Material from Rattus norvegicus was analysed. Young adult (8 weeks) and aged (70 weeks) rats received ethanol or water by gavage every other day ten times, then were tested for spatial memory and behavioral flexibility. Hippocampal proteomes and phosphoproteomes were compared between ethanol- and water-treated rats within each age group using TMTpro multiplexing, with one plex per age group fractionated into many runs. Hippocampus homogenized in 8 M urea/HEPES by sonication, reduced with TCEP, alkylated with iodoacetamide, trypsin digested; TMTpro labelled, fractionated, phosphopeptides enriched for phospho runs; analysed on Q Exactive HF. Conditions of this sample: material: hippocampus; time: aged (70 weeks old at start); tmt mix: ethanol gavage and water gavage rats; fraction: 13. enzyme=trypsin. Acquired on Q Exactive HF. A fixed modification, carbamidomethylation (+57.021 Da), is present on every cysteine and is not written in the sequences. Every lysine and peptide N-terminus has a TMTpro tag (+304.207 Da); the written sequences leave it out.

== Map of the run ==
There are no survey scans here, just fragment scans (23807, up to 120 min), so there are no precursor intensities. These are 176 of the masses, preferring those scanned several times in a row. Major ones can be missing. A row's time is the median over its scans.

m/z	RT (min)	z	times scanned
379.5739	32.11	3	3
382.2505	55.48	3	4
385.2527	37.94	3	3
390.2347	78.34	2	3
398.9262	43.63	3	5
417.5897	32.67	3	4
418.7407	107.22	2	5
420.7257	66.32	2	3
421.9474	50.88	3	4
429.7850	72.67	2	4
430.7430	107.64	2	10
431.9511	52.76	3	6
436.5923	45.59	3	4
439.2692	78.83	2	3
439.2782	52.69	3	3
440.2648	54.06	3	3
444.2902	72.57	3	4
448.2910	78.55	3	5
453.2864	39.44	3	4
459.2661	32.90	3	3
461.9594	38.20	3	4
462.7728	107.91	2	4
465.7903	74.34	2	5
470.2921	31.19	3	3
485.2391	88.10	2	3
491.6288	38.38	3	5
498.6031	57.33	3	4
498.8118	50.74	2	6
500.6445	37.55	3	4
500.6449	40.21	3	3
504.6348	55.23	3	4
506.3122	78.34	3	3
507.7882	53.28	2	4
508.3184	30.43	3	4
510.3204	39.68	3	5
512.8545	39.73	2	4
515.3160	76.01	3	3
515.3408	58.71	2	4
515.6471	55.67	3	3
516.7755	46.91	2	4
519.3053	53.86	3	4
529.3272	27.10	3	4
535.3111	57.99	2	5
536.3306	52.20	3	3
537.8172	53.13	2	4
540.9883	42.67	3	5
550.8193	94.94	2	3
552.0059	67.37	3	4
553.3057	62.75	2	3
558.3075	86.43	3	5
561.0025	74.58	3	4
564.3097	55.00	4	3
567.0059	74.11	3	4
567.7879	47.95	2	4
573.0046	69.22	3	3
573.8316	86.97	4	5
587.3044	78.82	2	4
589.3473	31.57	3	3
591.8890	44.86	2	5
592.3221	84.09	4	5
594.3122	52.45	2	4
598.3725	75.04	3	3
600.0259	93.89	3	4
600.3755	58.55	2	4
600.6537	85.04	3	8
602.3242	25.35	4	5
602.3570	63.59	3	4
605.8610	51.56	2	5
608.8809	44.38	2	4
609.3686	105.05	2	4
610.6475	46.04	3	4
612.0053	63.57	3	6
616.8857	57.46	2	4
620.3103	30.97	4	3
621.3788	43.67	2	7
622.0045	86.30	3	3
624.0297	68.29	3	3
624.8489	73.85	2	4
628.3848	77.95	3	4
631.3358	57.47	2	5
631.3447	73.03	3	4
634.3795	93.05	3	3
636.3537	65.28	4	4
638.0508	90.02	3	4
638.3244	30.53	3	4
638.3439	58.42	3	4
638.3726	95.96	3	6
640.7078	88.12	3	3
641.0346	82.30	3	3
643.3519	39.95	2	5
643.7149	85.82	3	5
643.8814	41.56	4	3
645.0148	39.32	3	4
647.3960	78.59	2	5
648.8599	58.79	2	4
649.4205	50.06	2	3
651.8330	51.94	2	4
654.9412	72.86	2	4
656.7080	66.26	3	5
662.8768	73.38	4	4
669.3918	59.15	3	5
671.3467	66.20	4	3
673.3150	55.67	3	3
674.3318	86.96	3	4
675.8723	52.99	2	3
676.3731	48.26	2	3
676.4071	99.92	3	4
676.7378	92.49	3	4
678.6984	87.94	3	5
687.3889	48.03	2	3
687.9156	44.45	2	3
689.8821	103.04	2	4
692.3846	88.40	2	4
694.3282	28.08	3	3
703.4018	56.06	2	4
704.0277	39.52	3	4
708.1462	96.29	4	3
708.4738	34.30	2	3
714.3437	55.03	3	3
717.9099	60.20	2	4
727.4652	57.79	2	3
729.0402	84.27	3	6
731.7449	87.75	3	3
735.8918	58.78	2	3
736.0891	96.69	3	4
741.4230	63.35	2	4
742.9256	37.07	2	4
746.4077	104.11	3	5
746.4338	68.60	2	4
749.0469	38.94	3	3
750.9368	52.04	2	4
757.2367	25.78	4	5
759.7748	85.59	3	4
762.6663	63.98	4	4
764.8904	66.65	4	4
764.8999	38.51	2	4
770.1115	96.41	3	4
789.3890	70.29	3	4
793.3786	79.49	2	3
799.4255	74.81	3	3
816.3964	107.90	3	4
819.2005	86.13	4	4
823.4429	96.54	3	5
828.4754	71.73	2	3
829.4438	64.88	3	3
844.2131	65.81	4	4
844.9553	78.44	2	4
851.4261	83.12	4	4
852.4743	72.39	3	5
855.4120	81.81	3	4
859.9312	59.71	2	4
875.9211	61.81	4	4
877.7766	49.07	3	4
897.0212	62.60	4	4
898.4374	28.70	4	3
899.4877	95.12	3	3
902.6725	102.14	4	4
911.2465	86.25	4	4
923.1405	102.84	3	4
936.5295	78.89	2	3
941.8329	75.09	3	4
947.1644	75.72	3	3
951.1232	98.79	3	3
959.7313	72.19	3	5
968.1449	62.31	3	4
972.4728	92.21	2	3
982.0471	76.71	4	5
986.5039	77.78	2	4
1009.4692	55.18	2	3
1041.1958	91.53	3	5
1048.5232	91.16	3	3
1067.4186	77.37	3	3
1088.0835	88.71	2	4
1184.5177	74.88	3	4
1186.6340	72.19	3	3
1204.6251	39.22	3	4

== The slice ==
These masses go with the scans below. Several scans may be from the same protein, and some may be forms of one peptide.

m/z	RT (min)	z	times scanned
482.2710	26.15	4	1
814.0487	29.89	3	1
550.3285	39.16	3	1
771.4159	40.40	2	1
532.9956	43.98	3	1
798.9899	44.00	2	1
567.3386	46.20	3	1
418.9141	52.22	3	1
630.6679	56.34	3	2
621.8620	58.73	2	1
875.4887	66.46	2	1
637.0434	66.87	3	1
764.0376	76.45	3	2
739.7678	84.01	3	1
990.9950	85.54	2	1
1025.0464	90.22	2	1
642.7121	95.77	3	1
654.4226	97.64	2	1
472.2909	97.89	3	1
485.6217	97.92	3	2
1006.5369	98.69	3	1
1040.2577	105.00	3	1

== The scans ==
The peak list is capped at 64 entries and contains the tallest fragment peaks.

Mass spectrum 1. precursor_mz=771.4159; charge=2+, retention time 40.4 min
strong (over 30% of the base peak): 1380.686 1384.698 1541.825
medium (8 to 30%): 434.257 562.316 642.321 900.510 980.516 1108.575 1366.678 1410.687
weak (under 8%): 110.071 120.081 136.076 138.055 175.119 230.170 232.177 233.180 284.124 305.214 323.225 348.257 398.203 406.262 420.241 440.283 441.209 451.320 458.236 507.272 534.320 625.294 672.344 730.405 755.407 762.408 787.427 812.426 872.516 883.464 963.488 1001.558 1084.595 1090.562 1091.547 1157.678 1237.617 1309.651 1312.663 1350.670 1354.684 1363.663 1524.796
Possible peptides:
1. EQPAGLPSPGER (prob. 0.99)
Protein: RNA polymerase II subunit A C-terminal domain phosphatase (Ctdp1, A0A0G2K0J7)
Marked peaks: 175.119: y1+, 284.124: internal-PGE, 305.214: tag ion, 398.203: y8-NH3++, 406.262: a1+, 434.257: b1+, 441.209: y4-NH3+, 458.236: y4+, 534.320: a2+, 562.316: b2+, 625.294: y6-NH3+, 642.321: y6+, 730.405: b4+, 755.407: y7+, 762.408: precursor-H2O++, 787.427: b5+, 812.426: y8+, 872.516: a6+, 883.464: y9+, 900.510: b6+, 963.488: y10-NH3+, 980.516: y10+, 1084.595: b8+, 1090.562: y11-H2O+, 1091.547: y11-NH3+, 1108.575: y11+, 1541.825: precursor+

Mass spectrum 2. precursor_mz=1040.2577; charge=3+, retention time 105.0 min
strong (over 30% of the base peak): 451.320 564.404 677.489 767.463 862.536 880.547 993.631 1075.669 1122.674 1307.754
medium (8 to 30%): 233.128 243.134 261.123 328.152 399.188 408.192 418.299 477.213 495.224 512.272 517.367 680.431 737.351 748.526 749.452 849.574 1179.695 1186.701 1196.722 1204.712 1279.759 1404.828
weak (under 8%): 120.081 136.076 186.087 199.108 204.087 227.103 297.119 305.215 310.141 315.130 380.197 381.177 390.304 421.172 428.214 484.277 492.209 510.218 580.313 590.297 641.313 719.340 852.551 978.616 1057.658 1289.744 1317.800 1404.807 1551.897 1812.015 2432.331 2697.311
Possible peptides:
1. LVYSILEGQPYFSIEPETAIIK (prob. 0.99)
Protein: Cadherin-8 (Cdh8, O54800)
Marked peaks: 120.081: imm. F, 136.076: imm. Y, 186.087: internal-GQ, 199.108: internal-EP-CO, 227.103: internal-EP, 233.128: internal-PY-CO, 243.134: internal-LE, 261.123: internal-PY, 297.119: internal-EGQ-H2O, 305.215: tag ion, 310.141: internal-PET-H2O, 315.130: internal-EGQ, 328.152: internal-PET, 390.304: a1+, 399.188: internal-PETA, 408.192: internal-PYF, 418.299: b1+, 428.214: internal-LEGQ, 451.320: y1+, 495.224: internal-PYFS, 512.272: internal-PETAI, 517.367: b2+, 564.404: y2+, 677.489: y3+, 680.431: b3+, 737.351: internal-PYFSIE, 748.526: y4+, 749.452: b4-H2O+, 767.463: b4+, 849.574: y5+, 852.551: a5+, 862.536: b5-H2O+, 880.547: b5+, 978.616: y6+, 993.631: b6+, 1057.658: y7-H2O+, 1075.669: y7+, 1122.674: b7+, 1179.695: b8+, 1186.701: y8-H2O+, 1204.712: y8+, 1279.759: a9+, 1289.744: b9-H2O+, 1307.754: b9+, 1317.800: y9+, 1404.807: b10+, 1404.828: y10+, 1551.897: y11+, 1812.015: y13+

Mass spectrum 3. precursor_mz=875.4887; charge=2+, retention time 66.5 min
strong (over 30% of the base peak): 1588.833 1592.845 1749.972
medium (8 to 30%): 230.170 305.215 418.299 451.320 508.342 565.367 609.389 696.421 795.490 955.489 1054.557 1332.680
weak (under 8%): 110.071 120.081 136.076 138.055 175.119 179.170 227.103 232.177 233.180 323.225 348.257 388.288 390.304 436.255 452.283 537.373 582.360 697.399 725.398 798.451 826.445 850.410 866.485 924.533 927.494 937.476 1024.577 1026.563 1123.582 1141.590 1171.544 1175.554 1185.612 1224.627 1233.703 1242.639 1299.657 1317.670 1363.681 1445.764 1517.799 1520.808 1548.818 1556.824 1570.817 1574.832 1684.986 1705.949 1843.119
Possible peptides:
1. LFCTEVSTGK (prob. 0.99)
Protein: Netrin receptor DCC (Dcc, Q63155)
Marked peaks: 120.081: imm. F, 305.215: tag ion, 390.304: a1+, 418.299: b1+, 451.320: y1+, 508.342: y2+, 537.373: a2+, 565.367: b2+, 609.389: y3+, 696.421: y4+, 697.399: a3+, 725.398: b3+, 795.490: y5+, 798.451: a4+, 826.445: b4+, 866.485: precursor-H2O++, 924.533: y6+, 927.494: a5+, 937.476: b5-H2O+, 955.489: b5+, 1026.563: a6+, 1054.557: b6+, 1123.582: b7-H2O+, 1141.590: b7+, 1185.612: y8+, 1224.627: b8-H2O+, 1242.639: b8+, 1299.657: b9+, 1332.680: y9+, 1749.972: precursor+

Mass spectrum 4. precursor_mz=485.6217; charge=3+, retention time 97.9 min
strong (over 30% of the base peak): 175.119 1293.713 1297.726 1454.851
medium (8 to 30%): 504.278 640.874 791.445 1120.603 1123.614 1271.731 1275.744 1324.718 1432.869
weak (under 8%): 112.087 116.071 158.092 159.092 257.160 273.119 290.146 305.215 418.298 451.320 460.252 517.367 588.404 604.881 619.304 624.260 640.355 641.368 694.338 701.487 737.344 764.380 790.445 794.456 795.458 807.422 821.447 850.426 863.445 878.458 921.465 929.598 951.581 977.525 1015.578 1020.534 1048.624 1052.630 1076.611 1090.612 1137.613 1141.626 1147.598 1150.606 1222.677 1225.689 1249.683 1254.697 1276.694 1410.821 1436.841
Possible peptides:
1. LVALLDTLDR with a sodium ion in place of a proton (+21.982 Da) (unlocalised) (prob. 0.90)
Protein: Serine/threonine-protein phosphatase 2A activator (Ptpa, A0ABK0L0P6)
Marked peaks: 112.087: imm. R-NH3, 158.092: y1-NH3+, 175.119: y1+, 273.119: y2-NH3+, 290.146: y2+, 305.215: tag ion, 418.298: b1+, 504.278: y4+, 517.367: b2+, 588.404: b3+, 624.260: y5-NH3+, 701.487: b4+, 737.344: y6-NH3+, 850.426: y7-NH3+, 921.465: y8-NH3+, 951.581: b6+, 1020.534: y9-NH3+, 1052.630: b7+, 1454.851: precursor+

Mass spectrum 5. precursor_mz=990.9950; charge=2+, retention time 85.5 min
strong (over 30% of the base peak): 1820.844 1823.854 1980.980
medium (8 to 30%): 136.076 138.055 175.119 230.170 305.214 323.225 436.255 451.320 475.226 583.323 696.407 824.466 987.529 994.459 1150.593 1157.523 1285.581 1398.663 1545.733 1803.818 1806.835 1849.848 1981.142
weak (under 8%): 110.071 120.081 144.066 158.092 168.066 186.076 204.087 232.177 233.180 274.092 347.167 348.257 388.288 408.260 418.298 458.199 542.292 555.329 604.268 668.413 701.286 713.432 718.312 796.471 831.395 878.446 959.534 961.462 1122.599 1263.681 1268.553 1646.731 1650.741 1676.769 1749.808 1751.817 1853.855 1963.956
Possible peptides:
1. MFLQYYLNEQGDR (prob. 0.99)
Protein: H/ACA ribonucleoprotein complex subunit 3 (Nop10, D3ZMP6)
Marked peaks: 120.081: imm. F, 136.076: imm. Y, 158.092: y1-NH3+, 175.119: y1+, 305.214: tag ion, 347.167: y3+, 408.260: a1+, 436.255: b1+, 458.199: y4-NH3+, 475.226: y4+, 555.329: a2+, 583.323: b2+, 604.268: y5+, 668.413: a3+, 696.407: b3+, 701.286: y6-NH3+, 718.312: y6+, 796.471: a4+, 824.466: b4+, 831.395: y7+, 959.534: a5+, 987.529: b5+, 994.459: y8+, 1122.599: a6+, 1150.593: b6+, 1157.523: y9+, 1263.681: b7+, 1268.553: y10-NH3+, 1285.581: y10+, 1398.663: y11+, 1545.733: y12+, 1980.980: precursor+

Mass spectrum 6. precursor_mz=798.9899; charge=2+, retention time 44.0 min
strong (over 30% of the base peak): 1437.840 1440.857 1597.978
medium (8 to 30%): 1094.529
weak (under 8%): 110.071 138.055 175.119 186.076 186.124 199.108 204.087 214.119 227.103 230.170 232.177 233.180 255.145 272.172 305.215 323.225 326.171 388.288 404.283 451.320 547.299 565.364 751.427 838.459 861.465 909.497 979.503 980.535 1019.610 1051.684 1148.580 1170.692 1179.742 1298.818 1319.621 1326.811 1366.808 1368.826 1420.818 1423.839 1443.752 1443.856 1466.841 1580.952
Possible peptides:
1. KLAEQFPR (prob. 0.90)
Protein: Transcription factor BTF3 (Btf3l4, A0ABK0LKW9)
Marked peaks: 175.119: y1+, 255.145: y2-NH3+, 272.172: y2+, 305.215: tag ion, 547.299: y4+

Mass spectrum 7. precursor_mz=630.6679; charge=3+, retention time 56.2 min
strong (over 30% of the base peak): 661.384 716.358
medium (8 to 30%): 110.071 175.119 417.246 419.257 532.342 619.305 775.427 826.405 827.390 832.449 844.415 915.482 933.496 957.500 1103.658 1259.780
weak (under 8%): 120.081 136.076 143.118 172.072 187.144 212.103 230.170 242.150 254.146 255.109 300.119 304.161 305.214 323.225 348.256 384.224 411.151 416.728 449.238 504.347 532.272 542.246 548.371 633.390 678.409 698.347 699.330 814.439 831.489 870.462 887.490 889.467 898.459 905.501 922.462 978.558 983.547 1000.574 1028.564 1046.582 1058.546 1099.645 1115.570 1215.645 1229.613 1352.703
Possible peptides:
1. NLENGTLQPSDLER (prob. 0.99)
Protein: Serine/threonine-protein kinase 24 (Stk24, B0LT89)
Marked peaks: 172.072: internal-NG, 175.119: y1+, 242.150: internal-LQ, 300.119: internal-PSD, 304.161: y2+, 305.214: tag ion, 417.246: y3+, 419.257: b1+, 504.347: a2+, 532.272: y4+, 532.342: b2+, 542.246: internal-PSDLE, 619.305: y5+, 633.390: a3+, 661.384: b3+, 698.347: y6-H2O+, 699.330: y6-NH3+, 716.358: y6+, 775.427: b4+, 814.439: b5-H2O+, 826.405: y7-H2O+, 827.390: y7-NH3+, 832.449: b5+, 844.415: y7+, 905.501: a6+, 915.482: b6-H2O+, 933.496: b6+, 957.500: y8+, 1028.564: b7-H2O+, 1046.582: b7+, 1058.546: y9+, 1115.570: y10+, 1229.613: y11+

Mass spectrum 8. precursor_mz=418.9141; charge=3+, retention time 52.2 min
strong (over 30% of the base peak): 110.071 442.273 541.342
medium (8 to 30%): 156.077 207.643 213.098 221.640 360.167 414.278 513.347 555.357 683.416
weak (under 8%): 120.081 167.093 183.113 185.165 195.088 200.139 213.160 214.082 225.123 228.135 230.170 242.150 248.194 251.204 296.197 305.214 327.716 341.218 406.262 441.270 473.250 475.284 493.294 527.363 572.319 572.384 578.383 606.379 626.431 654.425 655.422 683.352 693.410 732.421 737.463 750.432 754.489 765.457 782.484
Possible peptides:
1. HLQVIFGH (prob. 0.99)
Protein: ubiquitinyl hydrolase 1 (Usp9x, A0A0G2K2C7)
Marked peaks: 110.071: imm. H, 120.081: imm. F, 156.077: y1+, 185.165: internal-VI-CO, 195.088: y2-H2O+, 200.139: internal-QV-CO, 213.098: y2+, 213.160: internal-VI, 221.640: b1++, 228.135: internal-QV, 242.150: internal-LQ, 305.214: tag ion, 341.218: internal-LQV, 360.167: y3+, 414.278: a1+, 442.273: b1+, 473.250: y4+, 527.363: a2+, 555.357: b2+, 572.319: y5+, 655.422: a3+, 683.352: y6-NH3+, 683.416: b3+, 754.489: a4+, 765.457: b4-NH3+, 782.484: b4+

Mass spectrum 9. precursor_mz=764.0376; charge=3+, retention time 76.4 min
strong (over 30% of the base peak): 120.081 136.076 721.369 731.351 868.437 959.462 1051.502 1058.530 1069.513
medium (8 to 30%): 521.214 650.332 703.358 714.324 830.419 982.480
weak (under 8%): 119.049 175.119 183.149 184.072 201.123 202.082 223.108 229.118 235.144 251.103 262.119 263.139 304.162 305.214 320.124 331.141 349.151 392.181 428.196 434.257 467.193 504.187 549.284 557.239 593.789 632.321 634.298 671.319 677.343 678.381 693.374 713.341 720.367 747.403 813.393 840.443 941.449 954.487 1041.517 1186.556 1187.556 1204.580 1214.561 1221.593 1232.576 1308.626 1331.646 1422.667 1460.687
Possible peptides:
1. EDTAFNSYVEVPIGCER (prob. 0.99)
Protein: Plexin-A4 (Plxna4, D3ZES7)
Marked peaks: 120.081: imm. F, 136.076: imm. Y, 175.119: y1+, 184.072: internal-NS-H2O, 201.123: internal-VE-CO, 202.082: internal-NS, 223.108: internal-SY-CO, 229.118: internal-VE, 235.144: internal-YV-CO, 251.103: internal-SY, 262.119: internal-FN, 263.139: internal-YV, 304.162: y2+, 305.214: tag ion, 331.141: internal-IGC, 349.151: internal-FNS, 392.181: internal-YVE, 428.196: internal-PIGC, 434.257: b1+, 504.187: y4-NH3+, 521.214: y4+, 549.284: b2+, 557.239: internal-PIGCE, 632.321: b3-H2O+, 634.298: y5+, 650.332: b3+, 693.374: a4+, 703.358: b4-H2O+, 713.341: y6-H2O+, 714.324: y6-NH3+, 721.369: b4+, 731.351: y6+, 813.393: y7-NH3+, 830.419: y7+, 840.443: a5+, 868.437: b5+, 941.449: y8-H2O+, 954.487: a6+, 959.462: y8+, 982.480: b6+, 1041.517: a7+, 1051.502: b7-H2O+, 1058.530: y9+, 1069.513: b7+, 1204.580: a8+, 1214.561: b8-H2O+, 1221.593: y10+, 1232.576: b8+, 1308.626: y11+, 1331.646: b9+, 1422.667: y12+, 1460.687: b10+

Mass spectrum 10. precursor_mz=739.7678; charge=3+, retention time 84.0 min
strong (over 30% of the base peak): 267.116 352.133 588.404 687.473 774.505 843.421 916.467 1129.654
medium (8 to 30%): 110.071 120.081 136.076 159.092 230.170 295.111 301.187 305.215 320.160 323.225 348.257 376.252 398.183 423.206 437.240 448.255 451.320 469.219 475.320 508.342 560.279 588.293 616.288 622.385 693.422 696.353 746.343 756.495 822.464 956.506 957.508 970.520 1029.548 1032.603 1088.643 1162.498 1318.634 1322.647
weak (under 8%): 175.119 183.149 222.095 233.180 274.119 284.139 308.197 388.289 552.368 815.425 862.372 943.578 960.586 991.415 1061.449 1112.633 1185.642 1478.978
Possible peptides:
1. AVIVSWQPPLEANGK (prob. 0.99)
Protein: Netrin receptor DCC (Dcc, Q63155)
Marked peaks: 159.092: imm. W, 274.119: internal-SW, 305.215: tag ion, 308.197: internal-PPL, 348.257: a1+, 376.252: b1+, 437.240: internal-PPLE, 451.320: y1+, 475.320: b2+, 508.342: y2+, 588.404: b3+, 622.385: y3+, 687.473: b4+, 693.422: y4+, 756.495: b5-H2O+, 774.505: b5+, 822.464: y5+, 960.586: b6+, 1032.603: y7+, 1088.643: b7+, 1112.633: y8-NH3+, 1129.654: y8+
Probable co-eluting peptide: EFDFLVTAEDGEGAGEAR (3+, m/z 739.69): 175.119: y1+, 560.279: y6+, 696.353: b3+, 746.343: y8+, 843.421: b4+, 956.506: b5+, 1061.449: y11+, 1162.498: y12+

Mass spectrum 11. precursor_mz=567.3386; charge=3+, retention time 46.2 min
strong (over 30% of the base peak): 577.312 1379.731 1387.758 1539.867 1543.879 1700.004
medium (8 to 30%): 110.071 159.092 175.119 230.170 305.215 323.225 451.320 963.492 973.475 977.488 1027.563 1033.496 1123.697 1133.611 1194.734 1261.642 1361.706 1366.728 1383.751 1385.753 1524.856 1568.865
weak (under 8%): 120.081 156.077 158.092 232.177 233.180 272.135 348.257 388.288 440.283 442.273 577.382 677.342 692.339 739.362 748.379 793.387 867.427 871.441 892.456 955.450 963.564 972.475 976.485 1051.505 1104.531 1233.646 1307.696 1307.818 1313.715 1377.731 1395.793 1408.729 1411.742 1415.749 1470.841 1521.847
Possible peptides:
1. KAVTDAIMSR (prob. 0.90)
Protein: E3 ubiquitin-protein ligase synoviolin (Syvn1, A6HZC0)
Marked peaks: 158.092: y1-NH3+, 175.119: y1+, 305.215: tag ion, 577.312: y5+, 692.339: y6+, 793.387: y7+, 892.456: y8+, 963.492: y9+, 1123.697: b5+, 1194.734: b6+, 1307.818: b7+, 1700.004: precursor+

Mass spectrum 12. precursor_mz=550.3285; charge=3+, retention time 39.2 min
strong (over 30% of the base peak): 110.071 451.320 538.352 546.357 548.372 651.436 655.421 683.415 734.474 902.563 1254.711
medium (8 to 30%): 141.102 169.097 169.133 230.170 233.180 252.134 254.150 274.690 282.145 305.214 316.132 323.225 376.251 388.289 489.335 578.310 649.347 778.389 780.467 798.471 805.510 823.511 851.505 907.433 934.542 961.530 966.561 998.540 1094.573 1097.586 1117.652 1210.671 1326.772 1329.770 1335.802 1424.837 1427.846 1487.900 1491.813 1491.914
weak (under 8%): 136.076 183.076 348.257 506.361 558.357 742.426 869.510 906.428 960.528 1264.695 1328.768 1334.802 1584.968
Possible peptides:
1. ALGHPAM[Oxidation]LSK (prob. 0.99)
Protein: ubiquitinyl hydrolase 1 (Usp9x, A0A0G2K2C7)
Marked peaks: 110.071: imm. H, 141.102: internal-PA-CO, 169.097: internal-PA, 305.214: tag ion, 316.132: internal-PAM[Oxidation], 348.257: a1+, 376.251: b1+, 451.320: y1+, 489.335: b2+, 538.352: y2+, 546.357: b3+, 651.436: y3+, 655.421: a4+, 683.415: b4+, 734.474: y4-CH4SO+, 780.467: b5+, 798.471: y4+, 805.510: y5-CH4SO+, 823.511: a6+, 851.505: b6+, 869.510: y5+, 902.563: y6-CH4SO+, 934.542: b7-CH4SO+, 966.561: y6+, 998.540: b7+

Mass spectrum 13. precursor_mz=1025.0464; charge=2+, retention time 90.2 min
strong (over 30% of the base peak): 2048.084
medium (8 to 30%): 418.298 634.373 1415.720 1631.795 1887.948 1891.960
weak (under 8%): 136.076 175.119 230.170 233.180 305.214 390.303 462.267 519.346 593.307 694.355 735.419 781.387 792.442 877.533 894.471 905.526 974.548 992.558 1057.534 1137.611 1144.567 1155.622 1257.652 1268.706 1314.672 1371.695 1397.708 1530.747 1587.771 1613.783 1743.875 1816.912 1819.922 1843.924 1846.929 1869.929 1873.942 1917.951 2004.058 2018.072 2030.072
Possible peptides:
1. ITDTGLSYLSTMSSLR (prob. 0.99)
Protein: F-box/LRR-repeat protein 16 (Fbxl16, Q5MJ12)
Marked peaks: 136.076: imm. Y, 175.119: y1+, 305.214: tag ion, 390.303: a1+, 418.298: b1+, 462.267: y4+, 519.346: b2+, 593.307: y5+, 634.373: b3+, 694.355: y6+, 735.419: b4+, 781.387: y7+, 792.442: b5+, 877.533: a6+, 894.471: y8+, 905.526: b6+, 974.548: b7-H2O+, 992.558: b7+, 1057.534: y9+, 1137.611: b8-H2O+, 1144.567: y10+, 1155.622: b8+, 1257.652: y11+, 1268.706: b9+, 1314.672: y12+, 1397.708: y13-H2O+, 1415.720: y13+, 1530.747: y14+, 1613.783: y15-H2O+, 1631.795: y15+, 1743.875: b14-H2O+

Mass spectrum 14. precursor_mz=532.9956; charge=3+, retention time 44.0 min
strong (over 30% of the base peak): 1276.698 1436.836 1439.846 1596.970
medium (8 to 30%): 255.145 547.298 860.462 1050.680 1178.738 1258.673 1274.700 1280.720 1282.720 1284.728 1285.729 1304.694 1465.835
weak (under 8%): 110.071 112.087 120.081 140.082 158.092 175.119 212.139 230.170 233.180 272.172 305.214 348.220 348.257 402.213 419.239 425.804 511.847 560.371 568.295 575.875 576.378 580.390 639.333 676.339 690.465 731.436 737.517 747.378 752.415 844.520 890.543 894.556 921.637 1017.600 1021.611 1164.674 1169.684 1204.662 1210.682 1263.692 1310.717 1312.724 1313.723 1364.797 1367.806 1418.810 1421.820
Same neutral mass as scan 6, in a different charge state and at about the same time. The peaks in common include scan 6's y1+, y2+ and y4+.
Possible peptides:
1. KLAEQFPR (prob. 0.90)
Protein: Transcription factor BTF3 (Btf3l4, A0ABK0LKW9)
Marked peaks: 112.087: imm. R-NH3, 120.081: imm. F, 158.092: y1-NH3+, 175.119: y1+, 255.145: y2-NH3+, 272.172: y2+, 305.214: tag ion, 402.213: y3-NH3+, 419.239: y3+, 425.804: b2++, 547.298: y4+, 676.339: y5+, 737.517: b1+, 747.378: y6+, 860.462: y7+, 921.637: b3+, 1050.680: b4+, 1178.738: b5+, 1596.970: precursor+

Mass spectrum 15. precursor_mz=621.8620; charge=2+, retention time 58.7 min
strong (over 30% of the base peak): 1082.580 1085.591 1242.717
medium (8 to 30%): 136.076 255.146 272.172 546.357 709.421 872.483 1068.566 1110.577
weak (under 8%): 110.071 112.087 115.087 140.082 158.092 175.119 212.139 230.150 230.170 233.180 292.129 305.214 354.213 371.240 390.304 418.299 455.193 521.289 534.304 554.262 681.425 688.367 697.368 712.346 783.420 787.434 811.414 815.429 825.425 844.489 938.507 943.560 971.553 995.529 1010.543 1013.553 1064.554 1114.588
Possible peptides:
1. LQYYVPR (prob. 0.99)
Protein: ubiquitinyl hydrolase 1 (Usp9x, A0A0G2K2C7)
Marked peaks: 112.087: imm. R-NH3, 136.076: imm. Y, 158.092: y1-NH3+, 175.119: y1+, 255.146: y2-NH3+, 272.172: y2+, 305.214: tag ion, 354.213: y3-NH3+, 371.240: y3+, 390.304: a1+, 418.299: b1+, 455.193: internal-QYY, 534.304: y4+, 546.357: b2+, 554.262: internal-QYYV, 681.425: a3+, 697.368: y5+, 709.421: b3+, 825.425: y6+, 844.489: a4+, 872.483: b4+, 943.560: a5+, 971.553: b5+, 1242.717: precursor+

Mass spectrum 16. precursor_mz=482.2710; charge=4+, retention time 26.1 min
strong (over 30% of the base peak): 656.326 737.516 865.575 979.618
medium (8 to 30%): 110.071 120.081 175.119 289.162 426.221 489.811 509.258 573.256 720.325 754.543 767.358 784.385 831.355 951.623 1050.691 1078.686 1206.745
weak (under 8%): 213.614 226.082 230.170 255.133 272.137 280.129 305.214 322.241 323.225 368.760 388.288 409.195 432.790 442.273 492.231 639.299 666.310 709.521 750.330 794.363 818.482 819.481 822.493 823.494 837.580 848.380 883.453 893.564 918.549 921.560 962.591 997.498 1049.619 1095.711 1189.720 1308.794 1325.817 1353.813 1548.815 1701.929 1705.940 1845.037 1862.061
Possible peptides:
1. KQNVQFM[Oxidation]HNR (prob. 0.99)
Protein: ubiquitinyl hydrolase 1 (Usp9x, A0A0G2K2C7)
Marked peaks: 110.071: imm. H, 120.081: imm. F, 175.119: y1+, 213.614: y3++, 272.137: y2-NH3+, 289.162: y2+, 305.214: tag ion, 409.195: y3-NH3+, 426.221: y3+, 509.258: y4-CH4SO+, 573.256: y4+, 656.326: y5-CH4SO+, 709.521: a1+, 720.325: y5+, 737.516: b1+, 784.385: y6-CH4SO+, 831.355: y6-NH3+, 837.580: a2+, 848.380: y6+, 865.575: b2+, 883.453: y7-CH4SO+, 951.623: a3+, 962.591: b3-NH3+, 979.618: b3+, 997.498: y8-CH4SO+, 1050.691: a4+, 1078.686: b4+, 1189.720: b5-NH3+, 1206.745: b5+, 1325.817: a6+, 1353.813: b6+

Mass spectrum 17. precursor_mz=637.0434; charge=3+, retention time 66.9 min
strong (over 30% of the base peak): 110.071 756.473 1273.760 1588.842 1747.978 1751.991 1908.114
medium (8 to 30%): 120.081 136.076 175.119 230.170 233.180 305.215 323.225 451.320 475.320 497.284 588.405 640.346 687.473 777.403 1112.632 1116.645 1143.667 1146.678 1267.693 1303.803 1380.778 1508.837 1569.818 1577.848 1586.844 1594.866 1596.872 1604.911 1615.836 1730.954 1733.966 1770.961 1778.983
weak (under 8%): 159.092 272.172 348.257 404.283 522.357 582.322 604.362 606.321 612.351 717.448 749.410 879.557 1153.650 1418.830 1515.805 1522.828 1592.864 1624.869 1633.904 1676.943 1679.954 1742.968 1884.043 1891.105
Possible peptides:
1. WDKDNLQILR (prob. 0.90)
Protein: N(alpha)-acetyltransferase 15, NatA auxiliary subunit (Naa15, D3ZD89)
Marked peaks: 159.092: imm. W, 175.119: y1+, 305.215: tag ion, 606.321: b2+, 756.473: y6+, 1153.650: b4+, 1267.693: b5+, 1303.803: y8+, 1380.778: b6+, 1418.830: y9+, 1508.837: b7+

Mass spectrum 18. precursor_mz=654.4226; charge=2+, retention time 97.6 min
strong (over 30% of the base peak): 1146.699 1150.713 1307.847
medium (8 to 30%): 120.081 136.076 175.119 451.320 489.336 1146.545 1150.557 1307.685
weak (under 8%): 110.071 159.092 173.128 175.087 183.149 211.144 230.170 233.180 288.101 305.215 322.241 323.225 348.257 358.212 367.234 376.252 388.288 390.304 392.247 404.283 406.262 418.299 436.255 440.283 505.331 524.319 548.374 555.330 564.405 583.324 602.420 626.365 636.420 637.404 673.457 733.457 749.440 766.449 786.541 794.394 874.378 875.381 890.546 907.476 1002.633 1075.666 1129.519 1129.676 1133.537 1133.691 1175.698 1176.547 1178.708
Possible peptides:
1. LALALFSLR (prob. 0.90)
Protein: Polyprenol dehydrogenase (Dhrsx, A0A8J8YGQ6)
Marked peaks: 120.081: imm. F, 175.119: y1+, 305.215: tag ion, 358.212: y3-NH3+, 390.304: a1+, 418.299: b1+, 489.336: b2+, 602.420: b3+, 673.457: b4+, 786.541: b5+, 890.546: y8+, 1002.633: b7-H2O+

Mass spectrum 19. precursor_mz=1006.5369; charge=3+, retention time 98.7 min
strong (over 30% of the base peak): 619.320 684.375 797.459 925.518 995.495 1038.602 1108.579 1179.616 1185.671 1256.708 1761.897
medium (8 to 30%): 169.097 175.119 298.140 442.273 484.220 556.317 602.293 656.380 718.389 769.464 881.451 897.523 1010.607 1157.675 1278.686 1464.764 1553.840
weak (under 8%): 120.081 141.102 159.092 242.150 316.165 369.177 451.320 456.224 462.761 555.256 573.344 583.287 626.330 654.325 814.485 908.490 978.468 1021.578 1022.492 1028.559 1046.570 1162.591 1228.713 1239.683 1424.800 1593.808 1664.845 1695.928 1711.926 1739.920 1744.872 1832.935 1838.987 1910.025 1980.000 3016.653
Possible peptides:
1. HNQIQLFAPAEWVALNYVPFAER (prob. 0.99)
Protein: Protein MON2 homolog (Mon2, D3ZCG3)
Marked peaks: 120.081: imm. F, 141.102: internal-AP-CO, 159.092: imm. W, 169.097: internal-AP, 175.119: y1+, 242.150: internal-QI, 298.140: internal-PAE, 316.165: internal-FAP, 369.177: internal-APAE, 442.273: b1+, 484.220: internal-PAEW, 556.317: b2+, 583.287: internal-PAEWV, 602.293: y5-NH3+, 619.320: y5+, 654.325: internal-PAEWVA, 656.380: a3+, 684.375: b3+, 718.389: y6+, 769.464: a4+, 797.459: b4+, 881.451: y7+, 897.523: a5+, 908.490: b5-NH3+, 925.518: b5+, 978.468: y8-NH3+, 995.495: y8+, 1010.607: a6+, 1021.578: b6-NH3+, 1038.602: b6+, 1108.579: y9+, 1157.675: a7+, 1162.591: y10-NH3+, 1179.616: y10+, 1185.671: b7+, 1228.713: a8+, 1239.683: b8-NH3+, 1256.708: b8+, 1278.686: y11+, 1424.800: b10+, 1464.764: y12+, 1553.840: b11+, 1593.808: y13+, 1664.845: y14+, 1711.926: a12+, 1739.920: b12+, 1744.872: y15-NH3+, 1761.897: y15+, 1832.935: y16+, 1838.987: b13+, 1910.025: b14+, 1980.000: y17+

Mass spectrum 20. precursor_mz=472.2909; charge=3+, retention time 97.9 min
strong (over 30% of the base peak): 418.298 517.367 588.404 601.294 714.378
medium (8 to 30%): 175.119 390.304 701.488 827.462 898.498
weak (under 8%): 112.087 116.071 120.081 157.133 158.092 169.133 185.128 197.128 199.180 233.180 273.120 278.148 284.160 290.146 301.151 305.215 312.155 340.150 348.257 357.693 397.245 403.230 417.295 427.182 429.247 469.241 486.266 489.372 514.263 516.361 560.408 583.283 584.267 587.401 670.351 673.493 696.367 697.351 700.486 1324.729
Relative to scan 4, this peptide measures about 39.99 Da lighter. The peaks in common include that scan's b1+, b2+, b3+, b4+, y1+ and y2+.
Possible peptides:
1. LVALLDT[Dehydrated]LDR (prob. 0.90)
Protein: Serine/threonine-protein phosphatase 2A activator (Ptpa, A0ABK0L0P6)
Marked peaks: 112.087: imm. R-NH3, 157.133: internal-AL-CO, 158.092: y1-NH3+, 169.133: internal-T[Dehydrated]L-CO, 175.119: y1+, 185.128: internal-AL, 197.128: internal-T[Dehydrated]L, 273.120: y2-NH3+, 290.146: y2+, 301.151: y5++, 305.215: tag ion, 312.155: internal-LDT[Dehydrated], 357.693: y6++, 390.304: a1+, 403.230: y3+, 418.298: b1+, 427.182: internal-DT[Dehydrated]LD, 469.241: y4-NH3+, 486.266: y4+, 489.372: a2+, 517.367: b2+, 560.408: a3+, 583.283: y5-H2O+, 584.267: y5-NH3+, 588.404: b3+, 601.294: y5+, 673.493: a4+, 696.367: y6-H2O+, 697.351: y6-NH3+, 701.488: b4+, 714.378: y6+, 827.462: y7+, 898.498: y8+

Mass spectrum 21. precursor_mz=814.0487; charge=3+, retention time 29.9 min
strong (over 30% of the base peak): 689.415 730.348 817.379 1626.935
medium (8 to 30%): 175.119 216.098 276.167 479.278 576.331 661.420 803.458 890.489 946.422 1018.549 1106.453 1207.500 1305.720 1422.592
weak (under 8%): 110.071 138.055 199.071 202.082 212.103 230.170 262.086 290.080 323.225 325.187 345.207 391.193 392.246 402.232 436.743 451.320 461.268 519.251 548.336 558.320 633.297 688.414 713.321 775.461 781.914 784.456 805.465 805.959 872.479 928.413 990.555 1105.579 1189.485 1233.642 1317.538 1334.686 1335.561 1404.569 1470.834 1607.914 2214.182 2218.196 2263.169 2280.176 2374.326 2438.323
Possible peptides:
1. SSPINSQSQTCESPNQDTR (prob. 0.99)
Protein: Unc-80 homolog, NALCN channel complex subunit (Unc80, D3ZXX3)
Marked peaks: 175.119: y1+, 202.082: internal-NS, 212.103: internal-PN, 216.098: internal-SQ, 262.086: internal-TC, 276.167: y2+, 290.080: internal-CE, 325.187: internal-PIN, 391.193: y3+, 392.246: b1+, 461.268: b2-H2O+, 479.278: b2+, 519.251: y4+, 548.336: a3+, 558.320: b3-H2O+, 576.331: b3+, 633.297: y5+, 661.420: a4+, 689.415: b4+, 713.321: y6-NH3+, 730.348: y6+, 775.461: a5+, 803.458: b5+, 817.379: y7+, 872.479: b6-H2O+, 890.489: b6+, 928.413: y8-H2O+, 946.422: y8+, 990.555: a7+, 1018.549: b7+, 1105.579: b8+, 1106.453: y9+, 1189.485: y10-H2O+, 1207.500: y10+, 1233.642: b9+, 1317.538: y11-H2O+, 1334.686: b10+, 1335.561: y11+, 1404.569: y12-H2O+, 1422.592: y12+

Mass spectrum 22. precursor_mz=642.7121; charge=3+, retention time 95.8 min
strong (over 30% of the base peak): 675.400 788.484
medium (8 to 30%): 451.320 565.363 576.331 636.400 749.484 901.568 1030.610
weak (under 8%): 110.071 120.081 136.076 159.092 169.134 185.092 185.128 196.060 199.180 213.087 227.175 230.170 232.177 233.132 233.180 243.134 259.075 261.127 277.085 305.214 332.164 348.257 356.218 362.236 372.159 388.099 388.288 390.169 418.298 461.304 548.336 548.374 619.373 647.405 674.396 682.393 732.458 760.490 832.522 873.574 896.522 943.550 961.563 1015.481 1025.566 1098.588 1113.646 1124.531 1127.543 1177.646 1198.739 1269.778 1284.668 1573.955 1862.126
Possible peptides:
1. GVDVIIEM[Oxidation]LANK (prob. 0.99)
Protein: Quinone oxidoreductase (Cryz, Q6AYT0)
Marked peaks: 185.128: internal-LA, 199.180: internal-II-CO, 227.175: internal-II, 233.132: internal-M[Oxidation]L-CO, 243.134: internal-IE, 259.075: internal-EM[Oxidation]-H2O, 261.127: internal-M[Oxidation]L, 277.085: internal-EM[Oxidation], 305.214: tag ion, 332.164: internal-M[Oxidation]LA, 356.218: internal-IIE, 362.236: b1+, 372.159: internal-IEM[Oxidation]-H2O, 390.169: internal-IEM[Oxidation], 451.320: y1+, 461.304: b2+, 548.336: a3+, 565.363: y2+, 576.331: b3+, 619.373: y3-NH3+, 636.400: y3+, 647.405: a4+, 675.400: b4+, 732.458: y4-NH3+, 749.484: y4+, 760.490: a5+, 788.484: b5+, 832.522: y5-CH4SO+, 873.574: a6+, 896.522: y5+, 901.568: b6+, 961.563: y6-CH4SO+, 1025.566: y6+, 1030.610: b7+, 1113.646: b8-CH4SO+, 1177.646: b8+

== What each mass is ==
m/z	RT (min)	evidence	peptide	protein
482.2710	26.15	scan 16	KQNVQFM[Oxidation]HNR	Usp9x
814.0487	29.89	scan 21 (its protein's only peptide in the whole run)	SSPINSQSQTCESPNQDTR	Unc80 (rests on one peptide)
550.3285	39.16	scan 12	ALGHPAM[Oxidation]LSK	Usp9x
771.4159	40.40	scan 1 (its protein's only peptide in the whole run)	EQPAGLPSPGER	Ctdp1 (rests on one peptide)
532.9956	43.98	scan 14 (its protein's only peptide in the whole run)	KLAEQFPR	Btf3l4 (rests on one peptide)
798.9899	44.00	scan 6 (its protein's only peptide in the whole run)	KLAEQFPR	Btf3l4 (rests on one peptide)
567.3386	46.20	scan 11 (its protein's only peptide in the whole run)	KAVTDAIMSR	Syvn1 (rests on one peptide)
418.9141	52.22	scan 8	HLQVIFGH	Usp9x
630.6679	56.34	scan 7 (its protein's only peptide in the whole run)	NLENGTLQPSDLER	Stk24 (rests on one peptide)
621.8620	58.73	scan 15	LQYYVPR	Usp9x
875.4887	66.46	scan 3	LFCTEVSTGK	Dcc
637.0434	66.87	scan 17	WDKDNLQILR	Naa15
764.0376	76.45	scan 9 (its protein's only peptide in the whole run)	EDTAFNSYVEVPIGCER	Plxna4 (rests on one peptide)
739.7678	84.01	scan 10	AVIVSWQPPLEANGK	Dcc
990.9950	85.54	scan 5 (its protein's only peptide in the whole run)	MFLQYYLNEQGDR	Nop10 (rests on one peptide)
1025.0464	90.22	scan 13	ITDTGLSYLSTMSSLR	Fbxl16
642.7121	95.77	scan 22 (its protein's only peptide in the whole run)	GVDVIIEM[Oxidation]LANK	Cryz (rests on one peptide)
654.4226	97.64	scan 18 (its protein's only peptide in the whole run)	LALALFSLR	Dhrsx (rests on one peptide)
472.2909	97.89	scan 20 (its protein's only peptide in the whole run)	LVALLDT[Dehydrated]LDR	Ptpa (rests on one peptide)
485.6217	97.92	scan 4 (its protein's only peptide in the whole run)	LVALLDTLDR, carrying a sodium ion in place of a proton (+21.982 Da) at an undetermined site	Ptpa (rests on one peptide)
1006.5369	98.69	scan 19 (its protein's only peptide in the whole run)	HNQIQLFAPAEWVALNYVPFAER	Mon2 (rests on one peptide)
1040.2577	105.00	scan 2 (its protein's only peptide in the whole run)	LVYSILEGQPYFSIEPETAIIK	Cdh8 (rests on one peptide)

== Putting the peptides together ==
- Scans 3 and 10: 2 peptides of Netrin receptor DCC (Dcc, Q63155). These scans cover residues 563-572 and 962-976 of its 1445 residues.
- Scans 8, 12, 15 and 16: 4 peptides of ubiquitinyl hydrolase 1 (Usp9x, A0A0G2K2C7). These scans cover residues 1651-1658, 1664-1670, 1708-1717 and 1998-2007 of its 2559 residues.